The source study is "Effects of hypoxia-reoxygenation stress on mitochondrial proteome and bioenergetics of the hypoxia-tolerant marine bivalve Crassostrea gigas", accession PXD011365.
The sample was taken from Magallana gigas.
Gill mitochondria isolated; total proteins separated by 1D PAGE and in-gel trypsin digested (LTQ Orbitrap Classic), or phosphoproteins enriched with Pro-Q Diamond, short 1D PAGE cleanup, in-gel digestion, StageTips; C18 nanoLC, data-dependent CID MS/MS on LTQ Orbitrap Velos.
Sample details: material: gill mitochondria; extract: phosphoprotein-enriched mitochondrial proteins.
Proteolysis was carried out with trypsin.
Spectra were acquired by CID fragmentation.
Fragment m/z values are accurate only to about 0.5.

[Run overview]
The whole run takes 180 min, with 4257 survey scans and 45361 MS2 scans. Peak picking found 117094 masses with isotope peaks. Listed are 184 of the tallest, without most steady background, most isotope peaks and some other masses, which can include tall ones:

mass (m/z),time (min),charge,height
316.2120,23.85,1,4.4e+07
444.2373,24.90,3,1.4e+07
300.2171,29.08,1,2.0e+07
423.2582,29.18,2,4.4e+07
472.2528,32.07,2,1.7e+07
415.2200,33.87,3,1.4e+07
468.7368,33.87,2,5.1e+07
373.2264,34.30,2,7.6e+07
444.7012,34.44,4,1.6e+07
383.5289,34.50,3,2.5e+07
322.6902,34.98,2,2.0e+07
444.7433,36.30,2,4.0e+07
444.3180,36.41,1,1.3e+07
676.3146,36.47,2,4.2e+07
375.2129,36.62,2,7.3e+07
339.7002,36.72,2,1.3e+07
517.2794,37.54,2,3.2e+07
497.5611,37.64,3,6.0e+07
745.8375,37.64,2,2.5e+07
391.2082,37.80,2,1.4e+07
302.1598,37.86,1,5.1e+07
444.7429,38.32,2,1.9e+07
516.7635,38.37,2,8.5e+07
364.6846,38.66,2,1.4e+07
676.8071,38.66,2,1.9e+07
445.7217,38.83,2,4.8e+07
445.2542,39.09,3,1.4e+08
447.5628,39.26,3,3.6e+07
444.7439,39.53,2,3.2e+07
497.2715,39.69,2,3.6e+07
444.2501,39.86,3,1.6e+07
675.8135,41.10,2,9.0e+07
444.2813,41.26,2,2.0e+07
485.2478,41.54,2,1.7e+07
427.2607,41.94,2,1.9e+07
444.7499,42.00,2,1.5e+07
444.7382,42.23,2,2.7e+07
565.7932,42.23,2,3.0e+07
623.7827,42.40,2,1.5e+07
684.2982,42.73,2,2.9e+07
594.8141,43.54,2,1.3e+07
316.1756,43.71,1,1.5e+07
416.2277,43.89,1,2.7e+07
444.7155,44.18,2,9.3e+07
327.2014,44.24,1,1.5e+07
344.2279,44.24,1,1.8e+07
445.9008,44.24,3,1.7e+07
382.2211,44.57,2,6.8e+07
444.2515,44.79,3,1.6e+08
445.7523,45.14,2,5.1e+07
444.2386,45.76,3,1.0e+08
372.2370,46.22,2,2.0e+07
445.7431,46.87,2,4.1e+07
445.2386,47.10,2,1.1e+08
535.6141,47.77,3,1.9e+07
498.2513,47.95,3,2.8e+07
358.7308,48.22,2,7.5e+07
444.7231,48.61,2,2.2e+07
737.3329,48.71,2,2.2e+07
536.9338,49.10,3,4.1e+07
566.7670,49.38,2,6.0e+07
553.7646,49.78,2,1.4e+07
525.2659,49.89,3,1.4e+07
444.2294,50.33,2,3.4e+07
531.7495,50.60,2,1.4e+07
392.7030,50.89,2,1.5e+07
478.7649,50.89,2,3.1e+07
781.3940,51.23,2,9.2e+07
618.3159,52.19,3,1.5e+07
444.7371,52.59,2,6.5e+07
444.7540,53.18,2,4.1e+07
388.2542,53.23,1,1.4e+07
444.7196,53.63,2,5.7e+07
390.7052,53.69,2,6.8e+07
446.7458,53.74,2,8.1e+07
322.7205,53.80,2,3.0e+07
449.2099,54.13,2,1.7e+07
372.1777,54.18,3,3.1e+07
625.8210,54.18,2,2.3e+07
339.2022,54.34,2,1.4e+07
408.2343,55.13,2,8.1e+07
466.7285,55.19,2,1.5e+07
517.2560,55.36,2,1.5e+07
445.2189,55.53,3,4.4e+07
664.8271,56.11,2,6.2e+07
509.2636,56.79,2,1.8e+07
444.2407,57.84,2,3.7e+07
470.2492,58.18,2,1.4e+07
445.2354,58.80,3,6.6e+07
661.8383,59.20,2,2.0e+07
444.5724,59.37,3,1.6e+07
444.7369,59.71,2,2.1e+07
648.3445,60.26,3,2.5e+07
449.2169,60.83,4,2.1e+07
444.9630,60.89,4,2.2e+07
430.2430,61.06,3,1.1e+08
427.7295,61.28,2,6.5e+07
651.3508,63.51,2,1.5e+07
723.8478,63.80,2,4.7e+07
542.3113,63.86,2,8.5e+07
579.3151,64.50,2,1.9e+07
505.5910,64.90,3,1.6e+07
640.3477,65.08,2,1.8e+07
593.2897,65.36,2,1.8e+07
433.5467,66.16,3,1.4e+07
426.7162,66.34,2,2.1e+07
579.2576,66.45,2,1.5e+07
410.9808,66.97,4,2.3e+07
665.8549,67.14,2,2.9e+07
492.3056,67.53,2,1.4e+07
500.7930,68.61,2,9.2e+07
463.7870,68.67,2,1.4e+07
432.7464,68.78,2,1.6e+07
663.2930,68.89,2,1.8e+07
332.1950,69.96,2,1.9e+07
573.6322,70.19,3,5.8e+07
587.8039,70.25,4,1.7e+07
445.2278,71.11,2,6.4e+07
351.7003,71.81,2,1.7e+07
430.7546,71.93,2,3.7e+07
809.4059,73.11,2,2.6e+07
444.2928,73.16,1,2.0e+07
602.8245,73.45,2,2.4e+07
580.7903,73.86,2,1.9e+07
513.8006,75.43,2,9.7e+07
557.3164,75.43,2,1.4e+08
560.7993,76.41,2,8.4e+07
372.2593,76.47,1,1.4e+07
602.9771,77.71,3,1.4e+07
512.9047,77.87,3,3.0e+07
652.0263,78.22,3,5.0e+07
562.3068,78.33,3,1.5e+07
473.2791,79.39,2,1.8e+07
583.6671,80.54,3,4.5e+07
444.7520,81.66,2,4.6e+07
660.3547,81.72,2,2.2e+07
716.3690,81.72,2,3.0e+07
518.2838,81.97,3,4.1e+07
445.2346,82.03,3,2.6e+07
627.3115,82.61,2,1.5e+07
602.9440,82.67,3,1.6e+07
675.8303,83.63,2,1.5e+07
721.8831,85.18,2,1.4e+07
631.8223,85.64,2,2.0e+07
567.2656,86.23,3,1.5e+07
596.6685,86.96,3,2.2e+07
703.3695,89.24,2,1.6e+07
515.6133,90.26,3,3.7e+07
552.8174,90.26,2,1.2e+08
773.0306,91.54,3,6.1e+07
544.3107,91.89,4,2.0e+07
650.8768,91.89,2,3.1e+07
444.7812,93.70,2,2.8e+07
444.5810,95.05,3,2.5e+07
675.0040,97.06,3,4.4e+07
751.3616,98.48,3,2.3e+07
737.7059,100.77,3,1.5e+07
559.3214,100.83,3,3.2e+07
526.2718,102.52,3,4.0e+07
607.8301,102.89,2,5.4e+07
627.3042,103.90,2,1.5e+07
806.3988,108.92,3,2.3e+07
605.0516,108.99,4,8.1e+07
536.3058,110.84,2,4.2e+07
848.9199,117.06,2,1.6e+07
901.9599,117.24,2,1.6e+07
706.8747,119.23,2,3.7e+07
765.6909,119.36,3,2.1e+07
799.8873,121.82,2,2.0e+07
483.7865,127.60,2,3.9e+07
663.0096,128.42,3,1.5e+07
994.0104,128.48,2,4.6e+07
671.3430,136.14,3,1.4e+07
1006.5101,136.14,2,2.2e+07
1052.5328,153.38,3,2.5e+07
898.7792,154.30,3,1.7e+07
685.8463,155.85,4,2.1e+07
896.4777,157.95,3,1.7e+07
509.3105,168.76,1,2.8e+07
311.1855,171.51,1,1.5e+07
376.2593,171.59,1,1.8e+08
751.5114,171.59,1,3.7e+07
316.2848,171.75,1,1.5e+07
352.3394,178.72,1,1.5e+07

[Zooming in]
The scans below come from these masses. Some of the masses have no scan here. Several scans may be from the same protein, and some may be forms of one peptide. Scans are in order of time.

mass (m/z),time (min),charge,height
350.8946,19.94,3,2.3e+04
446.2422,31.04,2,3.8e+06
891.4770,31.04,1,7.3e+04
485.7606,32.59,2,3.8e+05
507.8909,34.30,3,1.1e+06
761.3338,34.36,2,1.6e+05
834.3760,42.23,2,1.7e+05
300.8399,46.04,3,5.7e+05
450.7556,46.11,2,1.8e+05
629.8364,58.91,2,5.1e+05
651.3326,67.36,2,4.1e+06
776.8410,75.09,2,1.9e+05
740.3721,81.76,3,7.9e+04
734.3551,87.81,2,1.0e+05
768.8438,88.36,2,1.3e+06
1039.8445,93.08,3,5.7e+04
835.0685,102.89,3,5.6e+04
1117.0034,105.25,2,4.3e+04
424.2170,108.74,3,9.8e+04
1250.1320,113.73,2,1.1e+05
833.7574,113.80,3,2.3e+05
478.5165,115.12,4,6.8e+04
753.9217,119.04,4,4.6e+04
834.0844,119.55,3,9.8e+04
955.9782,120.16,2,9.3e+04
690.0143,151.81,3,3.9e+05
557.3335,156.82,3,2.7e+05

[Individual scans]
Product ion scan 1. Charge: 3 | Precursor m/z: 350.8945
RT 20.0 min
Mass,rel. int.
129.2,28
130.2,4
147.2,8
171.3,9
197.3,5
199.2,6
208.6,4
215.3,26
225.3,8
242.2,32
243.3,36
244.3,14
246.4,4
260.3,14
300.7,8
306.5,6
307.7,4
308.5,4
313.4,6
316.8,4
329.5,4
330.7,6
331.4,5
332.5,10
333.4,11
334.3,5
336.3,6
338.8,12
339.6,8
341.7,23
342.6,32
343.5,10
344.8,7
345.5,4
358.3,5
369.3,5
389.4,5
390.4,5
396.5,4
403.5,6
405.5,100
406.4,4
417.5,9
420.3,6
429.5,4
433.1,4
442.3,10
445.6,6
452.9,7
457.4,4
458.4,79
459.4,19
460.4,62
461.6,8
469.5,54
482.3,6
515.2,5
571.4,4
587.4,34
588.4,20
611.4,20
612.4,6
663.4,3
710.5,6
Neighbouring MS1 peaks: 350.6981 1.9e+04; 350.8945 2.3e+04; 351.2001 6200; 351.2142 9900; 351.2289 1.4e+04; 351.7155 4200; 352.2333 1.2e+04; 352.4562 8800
Assignment: IKVVEHVVK 99%
Peak annotations:
y1+ 147.2
y2+ 246.4
y4+ 482.3
y5+ 611.4
y6+ 710.5
y7++ 405.5
y8++ 469.5
b2+ 242.2
b3++ 171.3
y1-H2O+ 129.2
y5+ isotope 612.4

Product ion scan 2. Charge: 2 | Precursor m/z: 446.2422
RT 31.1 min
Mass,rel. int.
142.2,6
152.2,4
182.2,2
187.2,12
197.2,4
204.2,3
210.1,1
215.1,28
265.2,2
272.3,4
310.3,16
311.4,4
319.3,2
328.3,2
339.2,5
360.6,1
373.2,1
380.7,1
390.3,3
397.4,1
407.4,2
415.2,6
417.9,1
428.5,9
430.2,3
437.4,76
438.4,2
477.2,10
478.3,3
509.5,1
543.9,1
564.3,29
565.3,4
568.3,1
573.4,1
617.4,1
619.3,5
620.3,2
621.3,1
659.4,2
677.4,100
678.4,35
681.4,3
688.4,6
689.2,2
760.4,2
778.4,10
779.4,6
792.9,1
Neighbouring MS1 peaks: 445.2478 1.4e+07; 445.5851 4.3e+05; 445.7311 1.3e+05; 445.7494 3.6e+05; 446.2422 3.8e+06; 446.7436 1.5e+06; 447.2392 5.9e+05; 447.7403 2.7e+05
Assignment: ITLSSADGK 99%
Peak annotations:
y2+ 204.2
y5+ 477.2
y6+ 564.3
y7+ 677.4
y7++ 339.2
y8+ 778.4
b2+ 215.1
b4+ 415.2
b7+ 688.4
b2-H2O+ 197.2
b3-H2O+ 310.3
a2+ 187.2
p-H2O++ 437.4
y5+ isotope 478.3
y6+ isotope 565.3
y7+ isotope 678.4
y8+ isotope 779.4

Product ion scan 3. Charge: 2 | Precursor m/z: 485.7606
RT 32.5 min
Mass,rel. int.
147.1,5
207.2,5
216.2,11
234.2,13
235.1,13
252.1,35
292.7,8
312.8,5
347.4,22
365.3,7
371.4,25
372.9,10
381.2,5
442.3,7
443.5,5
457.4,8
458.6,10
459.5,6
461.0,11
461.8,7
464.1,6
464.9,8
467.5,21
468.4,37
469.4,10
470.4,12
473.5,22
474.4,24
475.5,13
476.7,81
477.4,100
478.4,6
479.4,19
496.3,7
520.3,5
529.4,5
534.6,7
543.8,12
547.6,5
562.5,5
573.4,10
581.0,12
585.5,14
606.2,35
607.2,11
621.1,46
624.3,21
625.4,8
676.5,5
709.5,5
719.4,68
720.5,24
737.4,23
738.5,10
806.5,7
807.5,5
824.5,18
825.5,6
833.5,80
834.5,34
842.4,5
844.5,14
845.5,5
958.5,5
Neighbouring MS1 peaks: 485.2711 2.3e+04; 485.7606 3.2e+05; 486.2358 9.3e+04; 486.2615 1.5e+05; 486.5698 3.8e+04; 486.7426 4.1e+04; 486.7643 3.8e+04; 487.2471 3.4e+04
Assignment: HNLMQLSK 99%
Peak annotations:
y1+ 147.1
y3+ 347.4
y6+ 719.4
y7+ 833.5
b2+ 252.1
b3+ 365.3
b4+ 496.3
b5+ 624.3
b6+ 737.4
b7+ 824.5
y2-H2O+ 216.2
y4-H2O+ 457.4
b2-NH3+ 235.1
b7-H2O+ 806.5
a6+ 709.5
y2+ or b2-H2O+ 234.2
p-H2O++ 476.7
b5+ isotope 625.4
y6+ isotope 720.5
b6+ isotope 738.5
b7+ isotope 825.5
y7+ isotope 834.5

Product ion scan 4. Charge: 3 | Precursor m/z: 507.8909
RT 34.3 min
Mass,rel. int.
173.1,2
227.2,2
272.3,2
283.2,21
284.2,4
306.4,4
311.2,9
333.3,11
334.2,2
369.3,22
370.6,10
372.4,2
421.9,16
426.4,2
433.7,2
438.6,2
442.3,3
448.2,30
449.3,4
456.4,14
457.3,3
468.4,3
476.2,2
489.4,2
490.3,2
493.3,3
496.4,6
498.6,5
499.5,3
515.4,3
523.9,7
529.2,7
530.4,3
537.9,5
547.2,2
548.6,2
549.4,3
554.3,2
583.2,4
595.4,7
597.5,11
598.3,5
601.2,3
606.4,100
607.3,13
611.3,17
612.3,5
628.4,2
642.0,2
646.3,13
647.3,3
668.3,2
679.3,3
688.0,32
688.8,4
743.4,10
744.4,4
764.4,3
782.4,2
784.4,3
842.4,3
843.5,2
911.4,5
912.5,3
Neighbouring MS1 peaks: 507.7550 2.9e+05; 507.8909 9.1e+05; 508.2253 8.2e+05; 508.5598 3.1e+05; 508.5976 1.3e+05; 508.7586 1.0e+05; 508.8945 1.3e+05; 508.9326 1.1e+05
Assignment: FYDKGGNEYDGTR 99%
Peak annotations:
y3+ 333.3
y4+ 448.2
y6++ 370.6
y11++ 606.4
y12++ 688.0
b2+ 311.2
b4+ 554.3
b6+ 668.3
b7+ 782.4
b9++ 537.9
b10++ 595.4
y11-H2O++ 597.5
b7-H2O+ 764.4
a2+ 283.2
y8++ or b8++ 456.4
y5+ or b5+ 611.3
y4+ isotope 449.3

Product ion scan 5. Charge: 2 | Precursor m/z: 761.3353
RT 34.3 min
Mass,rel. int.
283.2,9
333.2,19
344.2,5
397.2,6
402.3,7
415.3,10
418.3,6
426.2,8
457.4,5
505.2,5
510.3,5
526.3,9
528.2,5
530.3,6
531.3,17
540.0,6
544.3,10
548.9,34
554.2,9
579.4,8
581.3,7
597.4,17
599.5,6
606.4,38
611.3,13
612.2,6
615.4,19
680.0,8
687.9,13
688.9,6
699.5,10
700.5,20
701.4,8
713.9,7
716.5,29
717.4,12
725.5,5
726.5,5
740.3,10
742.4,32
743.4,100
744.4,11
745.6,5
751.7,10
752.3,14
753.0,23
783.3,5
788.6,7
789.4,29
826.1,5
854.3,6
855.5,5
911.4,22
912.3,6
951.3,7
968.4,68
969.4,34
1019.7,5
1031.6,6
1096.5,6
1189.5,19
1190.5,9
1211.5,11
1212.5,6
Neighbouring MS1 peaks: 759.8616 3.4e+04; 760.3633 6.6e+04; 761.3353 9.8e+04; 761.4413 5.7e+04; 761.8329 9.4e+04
Same neutral mass as scan 4, at another charge and at about the same time. Recurring here: that scan's b4+, y3+, y11++ and y12++.
Assignment: FYDKGGNEYDGTR 99%
Peak annotations:
y3+ 333.2
y6+ 740.3
y7+ 854.3
y9+ 968.4
y10+ 1096.5
y10++ 548.9
y11+ 1211.5
y11++ 606.4
y12++ 687.9
b3+ 426.2
b4+ 554.2
b10+ 1189.5
y9-NH3+ 951.3
y11-H2O++ 597.4
a2+ 283.2
a4+ 526.3
y5+ or b5+ 611.3
y8+ or b8+ 911.4
p-H2O++ 752.3
y9+ isotope 969.4
b10+ isotope 1190.5
y11+ isotope 1212.5

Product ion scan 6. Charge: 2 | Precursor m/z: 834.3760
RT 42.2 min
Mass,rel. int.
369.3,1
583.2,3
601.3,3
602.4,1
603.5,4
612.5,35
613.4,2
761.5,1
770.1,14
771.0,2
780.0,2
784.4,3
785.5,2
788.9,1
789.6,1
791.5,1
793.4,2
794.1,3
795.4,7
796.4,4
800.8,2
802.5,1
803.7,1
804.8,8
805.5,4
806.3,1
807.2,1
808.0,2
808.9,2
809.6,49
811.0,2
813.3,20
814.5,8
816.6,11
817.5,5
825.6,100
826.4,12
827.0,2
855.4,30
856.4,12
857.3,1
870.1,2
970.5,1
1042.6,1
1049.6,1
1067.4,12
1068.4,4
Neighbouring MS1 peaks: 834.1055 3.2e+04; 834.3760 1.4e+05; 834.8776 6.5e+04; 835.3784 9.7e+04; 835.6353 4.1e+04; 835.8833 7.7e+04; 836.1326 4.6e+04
Assignment: ESLDRPDAGTYQC(cam)R 99%
Peak annotations:
y6+ 784.4
y7+ 855.4
y9+ 1067.4
y10++ 612.5
y13++ 770.1
b5+ 601.3
b7+ 813.3
b5-H2O+ 583.2
b7-H2O+ 795.4
p-H2O++ 825.6
b5+ isotope 602.4
y6+ isotope 785.5
b7+ isotope 814.5
y7+ isotope 856.4
y9+ isotope 1068.4

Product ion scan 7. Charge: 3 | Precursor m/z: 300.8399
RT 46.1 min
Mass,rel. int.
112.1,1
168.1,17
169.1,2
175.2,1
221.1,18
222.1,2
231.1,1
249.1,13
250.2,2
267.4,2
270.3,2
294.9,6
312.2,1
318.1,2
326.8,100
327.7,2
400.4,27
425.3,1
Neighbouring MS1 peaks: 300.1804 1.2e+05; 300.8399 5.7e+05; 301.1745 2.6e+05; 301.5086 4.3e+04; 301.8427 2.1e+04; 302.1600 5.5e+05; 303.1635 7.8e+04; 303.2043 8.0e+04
Assignment: TFLNIHR 99%
Peak annotations:
y5++ 326.8
y6++ 400.4
y6+++ 267.4
b2+ 249.1
a2+ 221.1

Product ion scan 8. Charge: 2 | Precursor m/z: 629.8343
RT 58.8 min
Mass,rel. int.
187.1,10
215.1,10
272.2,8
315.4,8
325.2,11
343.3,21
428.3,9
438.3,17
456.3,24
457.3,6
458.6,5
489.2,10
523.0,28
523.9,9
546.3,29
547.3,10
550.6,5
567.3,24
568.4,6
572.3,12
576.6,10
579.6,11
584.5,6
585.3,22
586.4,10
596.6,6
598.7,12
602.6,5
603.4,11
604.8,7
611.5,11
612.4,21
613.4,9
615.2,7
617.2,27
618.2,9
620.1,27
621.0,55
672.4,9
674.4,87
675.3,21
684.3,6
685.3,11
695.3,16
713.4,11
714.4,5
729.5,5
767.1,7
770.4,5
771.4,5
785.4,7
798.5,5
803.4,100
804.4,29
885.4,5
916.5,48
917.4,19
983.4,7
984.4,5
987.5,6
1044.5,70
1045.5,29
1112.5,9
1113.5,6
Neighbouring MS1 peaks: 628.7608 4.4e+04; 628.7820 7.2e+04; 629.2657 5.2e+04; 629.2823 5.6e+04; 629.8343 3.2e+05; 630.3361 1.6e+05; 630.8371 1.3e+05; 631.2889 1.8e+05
Assignment: TLGAIEGAGDNIK 99%
Peak annotations:
y4+ 489.2
y5+ 546.3
y7+ 674.4
y8+ 803.4
y9+ 916.5
y10+ 987.5
y11+ 1044.5
y11++ 523.0
b2+ 215.1
b3+ 272.2
b4+ 343.3
b5+ 456.3
b6+ 585.3
b8+ 713.4
b9+ 770.4
b10+ 885.4
b12+ 1112.5
y8-H2O+ 785.4
b4-H2O+ 325.2
b5-H2O+ 438.3
b6-H2O+ 567.3
a2+ 187.1
a5+ 428.3
p-H2O++ 621.0
b5+ isotope 457.3
y5+ isotope 547.3
b6-H2O+ isotope 568.4
b6+ isotope 586.4
y7+ isotope 675.3
b8+ isotope 714.4
y8+ isotope 804.4
y9+ isotope 917.4
y11+ isotope 1045.5
b12+ isotope 1113.5

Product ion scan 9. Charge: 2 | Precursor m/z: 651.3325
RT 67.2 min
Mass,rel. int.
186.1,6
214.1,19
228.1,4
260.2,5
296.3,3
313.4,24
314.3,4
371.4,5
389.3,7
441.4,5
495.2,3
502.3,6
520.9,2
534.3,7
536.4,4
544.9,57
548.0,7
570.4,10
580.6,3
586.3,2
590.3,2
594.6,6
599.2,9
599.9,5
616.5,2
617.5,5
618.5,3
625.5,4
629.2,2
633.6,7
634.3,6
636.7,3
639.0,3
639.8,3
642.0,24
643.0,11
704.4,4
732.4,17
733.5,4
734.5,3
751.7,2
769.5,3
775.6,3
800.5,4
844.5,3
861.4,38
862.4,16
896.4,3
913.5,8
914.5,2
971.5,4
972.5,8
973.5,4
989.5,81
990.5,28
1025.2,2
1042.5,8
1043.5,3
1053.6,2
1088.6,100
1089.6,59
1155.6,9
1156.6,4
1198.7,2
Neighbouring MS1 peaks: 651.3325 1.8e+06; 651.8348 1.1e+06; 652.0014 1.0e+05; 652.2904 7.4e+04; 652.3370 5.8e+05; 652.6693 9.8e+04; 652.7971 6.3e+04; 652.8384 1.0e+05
Assignment: NVVQEDDLEIK 99%
Peak annotations:
y2+ 260.2
y3+ 389.3
y4+ 502.3
y5+ 617.5
y6+ 732.4
y7+ 861.4
y8+ 989.5
y8++ 495.2
y9+ 1088.6
y9++ 544.9
b2+ 214.1
b3+ 313.4
b4+ 441.4
b5+ 570.4
b7+ 800.5
b8+ 913.5
b9+ 1042.5
b10+ 1155.6
y3-H2O+ 371.4
y7-NH3+ 844.5
y8-H2O+ 971.5
y8-NH3+ 972.5
b3-NH3+ 296.3
b8-NH3+ 896.4
a2+ 186.1
p-H2O++ 642.0
y6+ isotope 733.5
y7+ isotope 862.4
b8+ isotope 914.5
y8-NH3+ isotope 973.5
y8+ isotope 990.5
b9+ isotope 1043.5
y9+ isotope 1089.6
b10+ isotope 1156.6

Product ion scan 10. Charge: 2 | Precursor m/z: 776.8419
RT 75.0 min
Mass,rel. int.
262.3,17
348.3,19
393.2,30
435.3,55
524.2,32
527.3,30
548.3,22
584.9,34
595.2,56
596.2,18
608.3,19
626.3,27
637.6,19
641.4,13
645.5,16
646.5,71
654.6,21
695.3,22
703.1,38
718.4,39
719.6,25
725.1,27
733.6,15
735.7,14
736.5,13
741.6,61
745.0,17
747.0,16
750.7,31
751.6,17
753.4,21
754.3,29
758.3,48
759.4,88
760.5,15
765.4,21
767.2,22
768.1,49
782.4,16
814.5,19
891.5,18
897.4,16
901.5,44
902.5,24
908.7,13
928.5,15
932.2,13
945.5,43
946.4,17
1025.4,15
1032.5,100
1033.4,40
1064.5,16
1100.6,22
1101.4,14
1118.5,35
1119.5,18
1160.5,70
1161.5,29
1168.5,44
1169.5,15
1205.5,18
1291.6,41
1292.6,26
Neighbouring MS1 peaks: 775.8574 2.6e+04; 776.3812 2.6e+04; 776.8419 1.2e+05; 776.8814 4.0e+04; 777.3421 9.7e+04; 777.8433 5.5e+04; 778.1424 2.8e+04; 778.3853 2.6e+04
Assignment: NFMQSYSM(ox)ISSNK 99%
Peak annotations:
y3+ 348.3
y4+ 435.3
y5+ 548.3
y6+ 695.3
y7+ 782.4
y8+ 945.5
y9+ 1032.5
y10+ 1160.5
y11+ 1291.6
y11++ 646.5
b2+ 262.3
b3+ 393.2
b5+ 608.3
b9+ 1118.5
b10+ 1205.5
y7-NH3+ 765.4
b6-H2O+ 753.4
b6-NH3+ 754.3
b9-H2O+ 1100.6
p-H2O++ 768.1
y8+ isotope 946.4
y9+ isotope 1033.4
b9+ isotope 1119.5
y10+ isotope 1161.5

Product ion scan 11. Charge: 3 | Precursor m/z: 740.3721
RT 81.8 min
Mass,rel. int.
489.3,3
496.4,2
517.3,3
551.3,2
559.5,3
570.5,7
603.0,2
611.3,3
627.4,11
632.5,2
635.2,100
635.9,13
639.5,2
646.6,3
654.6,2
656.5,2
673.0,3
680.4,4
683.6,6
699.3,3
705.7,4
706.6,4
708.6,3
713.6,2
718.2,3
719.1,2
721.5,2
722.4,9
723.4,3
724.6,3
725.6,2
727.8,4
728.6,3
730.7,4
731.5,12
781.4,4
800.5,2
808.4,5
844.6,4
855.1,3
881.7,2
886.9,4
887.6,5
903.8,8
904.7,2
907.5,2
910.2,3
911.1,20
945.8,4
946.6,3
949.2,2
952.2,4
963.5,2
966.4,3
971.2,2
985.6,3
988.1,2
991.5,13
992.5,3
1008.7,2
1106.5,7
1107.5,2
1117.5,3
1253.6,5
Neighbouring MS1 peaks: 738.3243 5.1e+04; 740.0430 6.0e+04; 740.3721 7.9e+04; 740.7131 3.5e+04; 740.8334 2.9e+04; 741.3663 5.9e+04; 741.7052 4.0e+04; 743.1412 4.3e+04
Assignment: none found

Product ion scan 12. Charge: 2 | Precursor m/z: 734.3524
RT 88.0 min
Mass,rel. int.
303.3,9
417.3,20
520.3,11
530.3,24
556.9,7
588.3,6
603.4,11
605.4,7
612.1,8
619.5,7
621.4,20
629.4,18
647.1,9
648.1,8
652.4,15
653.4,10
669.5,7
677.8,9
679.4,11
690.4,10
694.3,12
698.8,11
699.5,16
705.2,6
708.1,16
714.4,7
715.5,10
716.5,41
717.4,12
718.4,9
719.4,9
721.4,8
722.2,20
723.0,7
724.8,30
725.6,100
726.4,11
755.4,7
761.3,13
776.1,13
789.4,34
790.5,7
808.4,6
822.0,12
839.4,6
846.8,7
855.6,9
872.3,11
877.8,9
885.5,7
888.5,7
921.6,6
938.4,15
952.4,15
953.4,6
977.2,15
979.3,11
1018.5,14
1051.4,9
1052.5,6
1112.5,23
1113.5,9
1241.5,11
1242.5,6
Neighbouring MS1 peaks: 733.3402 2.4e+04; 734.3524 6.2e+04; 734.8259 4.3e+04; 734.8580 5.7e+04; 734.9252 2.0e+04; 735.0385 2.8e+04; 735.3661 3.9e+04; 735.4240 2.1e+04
Assignment: LLEC(cam)YC(cam)VLNGAR 90%
Peak annotations:
y3+ 303.3
y4+ 417.3
y5+ 530.3
y6+ 629.4
y7+ 789.4
y8+ 952.4
y9+ 1112.5
y9++ 556.9
y10+ 1241.5
y10++ 621.4
y11++ 677.8
b5+ 679.4
b6+ 839.4
b7+ 938.4
b8+ 1051.4
p-H2O++ 725.6
y7+ isotope 790.5
y8+ isotope 953.4
b8+ isotope 1052.5
y9+ isotope 1113.5
y10+ isotope 1242.5

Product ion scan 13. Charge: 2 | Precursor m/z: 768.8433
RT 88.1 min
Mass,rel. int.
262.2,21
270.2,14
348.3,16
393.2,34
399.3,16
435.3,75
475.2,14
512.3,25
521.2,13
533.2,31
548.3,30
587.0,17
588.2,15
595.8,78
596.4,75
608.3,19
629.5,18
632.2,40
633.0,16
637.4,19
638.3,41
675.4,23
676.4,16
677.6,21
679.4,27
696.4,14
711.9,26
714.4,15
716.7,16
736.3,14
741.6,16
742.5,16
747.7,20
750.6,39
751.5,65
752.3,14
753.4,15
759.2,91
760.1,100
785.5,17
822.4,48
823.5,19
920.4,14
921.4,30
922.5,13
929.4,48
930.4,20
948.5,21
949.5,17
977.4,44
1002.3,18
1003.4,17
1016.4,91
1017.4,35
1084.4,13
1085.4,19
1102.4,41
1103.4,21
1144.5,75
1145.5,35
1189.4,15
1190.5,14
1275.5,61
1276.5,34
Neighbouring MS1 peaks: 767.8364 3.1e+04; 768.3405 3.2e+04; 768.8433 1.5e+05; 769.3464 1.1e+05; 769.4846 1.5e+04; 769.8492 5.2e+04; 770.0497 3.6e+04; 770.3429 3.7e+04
Against scan 10, the neutral mass is about 16.00 Da lighter. Recurring here: that scan's b2+, b3+, b5+, y3+, y4+ and y5+. Moved by the same mass: scan 10's b9+ to 1102.4, b10+ to 1189.4, y6+ to 679.4, y8+ to 929.4, y9+ to 1016.4.
Assignment: NFMQSYSMISSNK 99%
Peak annotations:
y3+ 348.3
y4+ 435.3
y5+ 548.3
y6+ 679.4
y8+ 929.4
y9+ 1016.4
y10+ 1144.5
y11+ 1275.5
y11++ 638.3
y12++ 711.9
b2+ 262.2
b3+ 393.2
b4+ 521.2
b5+ 608.3
b9+ 1102.4
b10+ 1189.4
b9-H2O+ 1084.4
b9-NH3+ 1085.4
p-H2O++ 760.1
y8+ isotope 930.4
y9+ isotope 1017.4
b9+ isotope 1103.4
y10+ isotope 1145.5

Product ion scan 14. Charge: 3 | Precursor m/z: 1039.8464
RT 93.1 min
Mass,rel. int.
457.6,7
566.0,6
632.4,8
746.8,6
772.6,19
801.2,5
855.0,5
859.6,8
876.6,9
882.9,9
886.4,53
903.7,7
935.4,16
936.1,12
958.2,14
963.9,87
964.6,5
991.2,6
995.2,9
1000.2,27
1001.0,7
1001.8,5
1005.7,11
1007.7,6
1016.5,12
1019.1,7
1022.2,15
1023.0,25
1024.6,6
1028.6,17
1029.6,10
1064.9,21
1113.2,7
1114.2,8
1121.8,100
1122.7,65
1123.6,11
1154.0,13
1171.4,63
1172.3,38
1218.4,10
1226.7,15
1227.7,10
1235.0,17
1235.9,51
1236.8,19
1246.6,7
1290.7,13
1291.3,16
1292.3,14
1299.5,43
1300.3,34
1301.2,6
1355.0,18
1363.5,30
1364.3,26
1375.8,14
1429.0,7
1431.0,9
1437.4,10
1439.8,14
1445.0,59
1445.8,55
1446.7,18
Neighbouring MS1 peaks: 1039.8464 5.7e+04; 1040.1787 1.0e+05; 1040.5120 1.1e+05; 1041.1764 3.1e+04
Assignment: TQYQQQVNEEVNLDNLASEAQRPSTVR 99%
Peak annotations:
y10++ 566.0
y13+ 1429.0
y14++ 772.6
y16++ 886.4
y17++ 935.4
y18++ 1000.2
y19++ 1064.9
y20++ 1121.8
y21++ 1171.4
y22++ 1235.0
y23++ 1299.5
y25++ 1445.0
y25+++ 963.9
b7+ 876.6
y18-H2O++ 991.2
b5-NH3+ 632.4
y24++ or b24-H2O++ 1363.5

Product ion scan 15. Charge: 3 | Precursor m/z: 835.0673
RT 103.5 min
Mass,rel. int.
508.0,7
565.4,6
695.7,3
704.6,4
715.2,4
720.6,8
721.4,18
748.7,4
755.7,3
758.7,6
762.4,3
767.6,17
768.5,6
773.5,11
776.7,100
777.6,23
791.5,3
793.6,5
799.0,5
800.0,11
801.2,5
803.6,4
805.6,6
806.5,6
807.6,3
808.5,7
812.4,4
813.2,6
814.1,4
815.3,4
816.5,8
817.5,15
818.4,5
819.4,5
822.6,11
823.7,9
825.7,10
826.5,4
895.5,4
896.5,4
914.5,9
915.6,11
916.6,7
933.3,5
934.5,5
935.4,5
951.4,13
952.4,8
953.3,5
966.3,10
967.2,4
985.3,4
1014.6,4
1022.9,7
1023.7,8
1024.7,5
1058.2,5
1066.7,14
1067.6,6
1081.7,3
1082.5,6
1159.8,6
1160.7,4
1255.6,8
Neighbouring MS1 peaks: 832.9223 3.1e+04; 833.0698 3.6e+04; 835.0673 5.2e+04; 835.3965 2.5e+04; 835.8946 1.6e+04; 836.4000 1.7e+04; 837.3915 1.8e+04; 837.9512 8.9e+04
Assignment: SPWSNTYDPPLDDGTLPSDRLR as its M+1 isotope 90%
Peak annotations:
y14++ 776.7
y16++ 915.6
y17++ 966.3
y19++ 1066.7
y20++ 1159.8
b8+ 951.4
y14-H2O++ or y20-H2O+++ 767.6
b14++ or y20+++ 773.5
b8+ isotope 952.4

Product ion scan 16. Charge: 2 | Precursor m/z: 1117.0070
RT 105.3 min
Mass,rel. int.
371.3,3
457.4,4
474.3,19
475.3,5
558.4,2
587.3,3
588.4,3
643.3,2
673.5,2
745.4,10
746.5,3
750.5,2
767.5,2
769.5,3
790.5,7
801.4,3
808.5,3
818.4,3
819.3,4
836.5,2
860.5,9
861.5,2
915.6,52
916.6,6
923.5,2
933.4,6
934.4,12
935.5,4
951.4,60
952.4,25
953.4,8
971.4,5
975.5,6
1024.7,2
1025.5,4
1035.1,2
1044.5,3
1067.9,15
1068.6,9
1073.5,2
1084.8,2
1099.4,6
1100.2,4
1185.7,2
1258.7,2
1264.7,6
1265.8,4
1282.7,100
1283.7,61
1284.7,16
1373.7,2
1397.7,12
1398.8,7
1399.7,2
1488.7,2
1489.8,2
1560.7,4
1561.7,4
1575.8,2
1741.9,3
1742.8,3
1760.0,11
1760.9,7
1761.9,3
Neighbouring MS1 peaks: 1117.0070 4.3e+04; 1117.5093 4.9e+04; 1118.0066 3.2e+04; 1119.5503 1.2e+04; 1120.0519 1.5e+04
Assignment: SPWSNTYDPPLDDGTLPSDR 99%
Peak annotations:
y4+ 474.3
y5+ 587.3
y7+ 745.4
y8+ 860.5
y9+ 975.5
y11+ 1185.7
y12+ 1282.7
y13+ 1397.7
y14+ 1560.7
y19++ 1073.5
b3+ 371.3
b6+ 673.5
b7+ 836.5
b8+ 951.4
b11+ 1258.7
b12+ 1373.7
b13+ 1488.7
b16+ 1760.0
y12-H2O+ 1264.7
b7-H2O+ 818.4
b7-NH3+ 819.3
b8-H2O+ 933.4
b8-NH3+ 934.4
b16-H2O+ 1741.9
a7+ 808.5
a8+ 923.5
y4+ isotope 475.3
y7+ isotope 746.5
y8+ isotope 861.5
b8-NH3+ isotope 935.5
b8+ isotope 952.4
y12-H2O+ isotope 1265.8
y12+ isotope 1283.7
y13+ isotope 1398.8
b13+ isotope 1489.8
y14+ isotope 1561.7
b16+ isotope 1760.9

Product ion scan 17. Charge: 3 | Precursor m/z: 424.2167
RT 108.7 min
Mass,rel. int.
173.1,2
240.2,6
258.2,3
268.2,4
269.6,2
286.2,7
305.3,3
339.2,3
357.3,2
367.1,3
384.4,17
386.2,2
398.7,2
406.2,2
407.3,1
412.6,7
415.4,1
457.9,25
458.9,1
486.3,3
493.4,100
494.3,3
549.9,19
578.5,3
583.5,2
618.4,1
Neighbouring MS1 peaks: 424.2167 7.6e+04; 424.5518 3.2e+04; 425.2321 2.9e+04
Assignment: unidentified

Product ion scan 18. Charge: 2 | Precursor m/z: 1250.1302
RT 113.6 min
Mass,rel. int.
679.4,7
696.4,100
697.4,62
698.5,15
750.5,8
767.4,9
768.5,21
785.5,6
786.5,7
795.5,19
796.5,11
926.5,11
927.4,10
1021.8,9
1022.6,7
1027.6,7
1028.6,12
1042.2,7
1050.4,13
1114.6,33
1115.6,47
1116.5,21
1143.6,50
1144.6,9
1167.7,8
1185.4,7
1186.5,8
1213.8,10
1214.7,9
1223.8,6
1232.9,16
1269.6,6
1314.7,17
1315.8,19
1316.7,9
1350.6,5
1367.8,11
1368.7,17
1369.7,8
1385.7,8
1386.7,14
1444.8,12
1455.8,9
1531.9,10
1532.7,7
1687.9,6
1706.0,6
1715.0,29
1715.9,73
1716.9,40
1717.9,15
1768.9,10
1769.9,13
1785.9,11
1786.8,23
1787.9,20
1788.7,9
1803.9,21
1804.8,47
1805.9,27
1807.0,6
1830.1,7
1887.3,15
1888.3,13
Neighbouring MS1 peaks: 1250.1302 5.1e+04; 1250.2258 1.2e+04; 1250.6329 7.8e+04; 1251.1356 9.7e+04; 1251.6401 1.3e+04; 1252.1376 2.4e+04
Assignment: LTWGGVGNPSSETVSTMVPLNGAPK 90%
Peak annotations:
y7+ 696.4
y8+ 795.5
y9+ 926.5
y10+ 1027.6
y11+ 1114.6
y12+ 1213.8
y13+ 1314.7
y17+ 1715.0
b8+ 785.5
b12+ 1185.4
b14+ 1385.7
b18+ 1803.9
y7-NH3+ 679.4
b8-H2O+ 767.4
b8-NH3+ 768.5
b13-NH3+ 1269.6
b14-H2O+ 1367.8
b14-NH3+ 1368.7
b15-NH3+ 1455.8
b17-NH3+ 1687.9
b18-H2O+ 1785.9
b18-NH3+ 1786.8
a11+ 1028.6
y8+ isotope 796.5
y12+ isotope 1214.7
b14-NH3+ isotope 1369.7
b18-NH3+ isotope 1787.9

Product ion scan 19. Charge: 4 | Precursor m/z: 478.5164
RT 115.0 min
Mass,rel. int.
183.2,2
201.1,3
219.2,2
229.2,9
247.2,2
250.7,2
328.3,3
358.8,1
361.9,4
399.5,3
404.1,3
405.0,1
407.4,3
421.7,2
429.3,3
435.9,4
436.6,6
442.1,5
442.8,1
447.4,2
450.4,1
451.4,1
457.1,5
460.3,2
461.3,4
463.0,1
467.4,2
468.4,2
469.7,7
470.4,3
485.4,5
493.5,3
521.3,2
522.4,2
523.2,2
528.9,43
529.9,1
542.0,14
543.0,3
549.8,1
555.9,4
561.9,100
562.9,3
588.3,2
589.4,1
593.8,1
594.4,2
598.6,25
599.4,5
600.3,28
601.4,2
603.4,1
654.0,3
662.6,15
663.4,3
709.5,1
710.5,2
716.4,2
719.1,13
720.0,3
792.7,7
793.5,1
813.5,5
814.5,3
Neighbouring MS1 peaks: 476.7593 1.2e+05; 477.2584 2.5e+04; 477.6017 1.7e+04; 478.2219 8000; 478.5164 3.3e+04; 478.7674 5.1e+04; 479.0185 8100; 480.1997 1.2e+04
Assignment: IDVFLQLLRPTDSTHR 99%
Peak annotations:
y7+ 813.5
y8++ 485.4
y9++ 542.0
y11++ 662.6
y12++ 719.1
y13+++ 528.9
y14+++ 561.9
y15+++ 600.3
b2+ 229.2
b3+ 328.3
a2+ 201.1
y10++ or b10++ 598.6
y7+ isotope 814.5

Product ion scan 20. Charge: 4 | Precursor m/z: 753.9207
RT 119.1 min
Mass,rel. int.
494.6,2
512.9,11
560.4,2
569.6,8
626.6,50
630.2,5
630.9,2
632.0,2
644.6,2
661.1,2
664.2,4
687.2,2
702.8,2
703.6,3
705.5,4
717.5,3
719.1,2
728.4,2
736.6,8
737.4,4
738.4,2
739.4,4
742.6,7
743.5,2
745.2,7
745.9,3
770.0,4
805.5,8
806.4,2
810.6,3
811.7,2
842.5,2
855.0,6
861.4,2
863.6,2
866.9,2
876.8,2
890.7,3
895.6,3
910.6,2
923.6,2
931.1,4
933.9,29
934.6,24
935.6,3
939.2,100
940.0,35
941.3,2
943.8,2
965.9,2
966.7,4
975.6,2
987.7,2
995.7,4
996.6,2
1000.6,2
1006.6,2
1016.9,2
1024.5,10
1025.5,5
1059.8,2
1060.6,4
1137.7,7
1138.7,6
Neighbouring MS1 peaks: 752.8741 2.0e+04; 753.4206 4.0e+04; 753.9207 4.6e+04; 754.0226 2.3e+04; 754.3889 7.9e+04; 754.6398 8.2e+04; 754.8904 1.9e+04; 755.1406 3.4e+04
Assignment: no confident match

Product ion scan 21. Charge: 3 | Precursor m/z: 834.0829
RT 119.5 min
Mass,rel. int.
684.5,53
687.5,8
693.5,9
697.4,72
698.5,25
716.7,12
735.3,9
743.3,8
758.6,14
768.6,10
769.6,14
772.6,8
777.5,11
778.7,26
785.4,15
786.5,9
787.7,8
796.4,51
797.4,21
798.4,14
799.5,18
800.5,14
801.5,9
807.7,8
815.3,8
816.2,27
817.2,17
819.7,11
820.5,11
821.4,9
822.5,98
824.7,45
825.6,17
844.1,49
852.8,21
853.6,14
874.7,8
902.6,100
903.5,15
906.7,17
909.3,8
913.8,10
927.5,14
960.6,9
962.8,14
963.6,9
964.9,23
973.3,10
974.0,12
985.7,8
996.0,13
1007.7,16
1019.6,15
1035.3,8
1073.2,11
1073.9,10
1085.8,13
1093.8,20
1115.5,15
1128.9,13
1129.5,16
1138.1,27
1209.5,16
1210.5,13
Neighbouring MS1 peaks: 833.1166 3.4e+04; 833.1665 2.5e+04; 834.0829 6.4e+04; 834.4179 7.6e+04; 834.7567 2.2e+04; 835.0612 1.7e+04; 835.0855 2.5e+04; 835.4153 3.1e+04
Assignment: LTWGGVGNPSSETVSTMVPLN(deam)GAPK 55%
Peak annotations:
y7+ 697.4
y8+ 796.4
y9+ 927.5
y11+ 1115.5
b8+ 785.4
b14++ 693.5
b18++ 902.6
b20++ 1007.7
b22++ 1093.8
b14-H2O++ 684.5
b17-H2O++ 844.1
y7+ isotope 698.5
b8+ isotope 786.5
y8+ isotope 797.4

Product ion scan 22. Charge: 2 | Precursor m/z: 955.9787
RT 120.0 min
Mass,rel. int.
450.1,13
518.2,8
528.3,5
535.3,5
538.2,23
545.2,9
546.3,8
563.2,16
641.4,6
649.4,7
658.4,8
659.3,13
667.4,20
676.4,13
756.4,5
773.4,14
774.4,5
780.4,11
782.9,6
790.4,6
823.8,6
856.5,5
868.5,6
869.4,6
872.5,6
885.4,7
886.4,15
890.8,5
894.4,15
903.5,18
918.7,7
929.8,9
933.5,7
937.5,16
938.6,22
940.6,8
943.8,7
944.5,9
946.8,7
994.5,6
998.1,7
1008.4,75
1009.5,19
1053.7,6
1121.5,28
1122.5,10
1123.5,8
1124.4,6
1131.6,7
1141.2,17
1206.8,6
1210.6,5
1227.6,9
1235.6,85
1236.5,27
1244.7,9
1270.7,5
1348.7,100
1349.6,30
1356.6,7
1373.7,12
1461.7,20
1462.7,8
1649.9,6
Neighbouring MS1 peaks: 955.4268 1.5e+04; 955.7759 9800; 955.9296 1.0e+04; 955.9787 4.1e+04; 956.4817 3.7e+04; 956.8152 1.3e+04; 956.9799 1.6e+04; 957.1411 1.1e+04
Assignment: YTNAILNINNLEFEDK 99%
Peak annotations:
y4+ 538.2
y5+ 667.4
y6+ 780.4
y7+ 894.4
y8+ 1008.4
y9+ 1121.5
y10+ 1235.6
y11+ 1348.7
y12+ 1461.7
b4+ 450.1
b5+ 563.2
b6+ 676.4
b7+ 790.4
b8+ 903.5
b10+ 1131.6
b11+ 1244.7
b12+ 1373.7
b14+ 1649.9
y5-H2O+ 649.4
b5-H2O+ 545.2
b6-H2O+ 658.4
b6-NH3+ 659.3
b7-NH3+ 773.4
b8-H2O+ 885.4
b8-NH3+ 886.4
b11-NH3+ 1227.6
b12-NH3+ 1356.6
a5+ 535.3
b7-NH3+ isotope 774.4
y8+ isotope 1009.5
y9+ isotope 1122.5
y10+ isotope 1236.5
y11+ isotope 1349.6
y12+ isotope 1462.7

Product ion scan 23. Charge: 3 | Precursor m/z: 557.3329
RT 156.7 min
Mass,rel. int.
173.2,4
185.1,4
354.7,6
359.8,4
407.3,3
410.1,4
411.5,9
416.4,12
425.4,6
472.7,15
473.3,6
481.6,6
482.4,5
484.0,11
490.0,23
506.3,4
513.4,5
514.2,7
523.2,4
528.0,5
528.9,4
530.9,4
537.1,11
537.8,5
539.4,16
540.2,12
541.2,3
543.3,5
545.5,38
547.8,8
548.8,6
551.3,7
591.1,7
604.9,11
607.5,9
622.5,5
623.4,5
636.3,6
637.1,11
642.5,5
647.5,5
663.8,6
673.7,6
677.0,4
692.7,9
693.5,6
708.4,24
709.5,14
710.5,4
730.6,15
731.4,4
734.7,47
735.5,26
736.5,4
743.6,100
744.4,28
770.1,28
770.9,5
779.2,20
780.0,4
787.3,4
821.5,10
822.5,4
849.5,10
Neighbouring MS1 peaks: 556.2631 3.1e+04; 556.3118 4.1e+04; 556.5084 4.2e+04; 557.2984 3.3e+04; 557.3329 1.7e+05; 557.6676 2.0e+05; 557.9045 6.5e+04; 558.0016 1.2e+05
Assignment: IATLAHEILTTVLFK 99%
Peak annotations:
y3+ 407.3
y4+ 506.3
y6+ 708.4
y7+ 821.5
y7++ 411.5
y13++ 743.6
y14++ 779.2
b2+ 185.1
b8+ 849.5
b8++ 425.4
y13-H2O++ 734.7
y14-H2O++ 770.1
b8-H2O++ 416.4
y5+ or b6+ 607.5
y6+ isotope 709.5
y7+ isotope 822.5

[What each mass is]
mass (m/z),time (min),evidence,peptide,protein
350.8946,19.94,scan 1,IKVVEHVVK,"4-hydroxy-2-oxoglutarate aldolase, mitochondrial (A0A8W8J396)"
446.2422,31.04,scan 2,ITLSSADGK,Ig-like domain-containing protein (A0A8W8HRY9)
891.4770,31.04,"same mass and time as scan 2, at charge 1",ITLSSADGK,Ig-like domain-containing protein (A0A8W8HRY9)
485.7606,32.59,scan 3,HNLMQLSK,Uncharacterized protein (A0A8W8JX15)
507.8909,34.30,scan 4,FYDKGGNEYDGTR,Ig-like domain-containing protein (A0A8W8HRY9)
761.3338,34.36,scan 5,FYDKGGNEYDGTR,Ig-like domain-containing protein (A0A8W8HRY9)
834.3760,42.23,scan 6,ESLDRPDAGTYQC(cam)R,Ig-like domain-containing protein (A0A8W8HRY9)
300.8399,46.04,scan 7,TFLNIHR,Failed axon connections-like protein (A0A8W8KY14)
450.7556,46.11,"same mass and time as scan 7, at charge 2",TFLNIHR,Failed axon connections-like protein (A0A8W8KY14)
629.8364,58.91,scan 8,TLGAIEGAGDNIK,Uncharacterized protein (A0A8W8JX15)
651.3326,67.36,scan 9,NVVQEDDLEIK,Ig-like domain-containing protein (A0A8W8HRY9)
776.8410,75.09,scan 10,NFMQSYSM(ox)ISSNK,Ig-like domain-containing protein (A0A8W8HRY9)
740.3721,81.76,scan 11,unassigned,-
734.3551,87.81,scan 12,LLEC(cam)YC(cam)VLNGAR,Long-chain-fatty-acid--CoA ligase (K1PUL2)
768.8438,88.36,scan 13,NFMQSYSMISSNK,Ig-like domain-containing protein (A0A8W8HRY9)
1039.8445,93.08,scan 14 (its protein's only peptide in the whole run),TQYQQQVNEEVNLDNLASEAQRPSTVR,Transmembrane protein 9 (A0A8W8J4E4) (rests on one peptide)
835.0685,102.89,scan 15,SPWSNTYDPPLDDGTLPSDRLR as its M+1 isotope,F-actin-capping protein subunit beta (A0A8W8KF29)
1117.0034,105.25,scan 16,SPWSNTYDPPLDDGTLPSDR,F-actin-capping protein subunit beta (A0A8W8KF29)
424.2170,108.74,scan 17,unassigned,-
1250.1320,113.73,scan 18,LTWGGVGNPSSETVSTMVPLNGAPK,Ig-like domain-containing protein (A0A8W8HRY9)
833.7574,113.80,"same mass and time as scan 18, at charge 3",LTWGGVGNPSSETVSTMVPLNGAPK,Ig-like domain-containing protein (A0A8W8HRY9)
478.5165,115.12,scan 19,IDVFLQLLRPTDSTHR,Uncharacterized protein (A0A8W8JX15)
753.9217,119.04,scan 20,unassigned,-
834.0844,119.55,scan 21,LTWGGVGNPSSETVSTMVPLN(deam)GAPK (uncertain),"Ig-like domain-containing protein (A0A8W8HRY9), if the peptide is right"
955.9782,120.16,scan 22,YTNAILNINNLEFEDK,Ig-like domain-containing protein (A0A8W8HRY9)
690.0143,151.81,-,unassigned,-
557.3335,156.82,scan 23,IATLAHEILTTVLFK,Uncharacterized protein (A0A8W8JX15)

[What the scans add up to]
- Scans 2, 4, 5, 6, 9, 10, 13, 18 and 22: 7 peptides of Ig-like domain-containing protein (A0A8W8HRY9, Magallana gigas). These scans cover residues 223-248, 256-269, 364-388, 397-407 and 433-457 of its 544 residues. Scan 21 may belong here too.
- Scans 3, 8, 19 and 23: 4 peptides of Uncharacterized protein (A0A8W8JX15, Magallana gigas). These scans cover residues 315-327, 480-487, 498-512 and 530-545 of its 612 residues.
- Scans 15 and 16: 2 peptides of F-actin-capping protein subunit beta (A0A8W8KF29, Magallana gigas). These scans cover residues 73-94 of its 273 residues.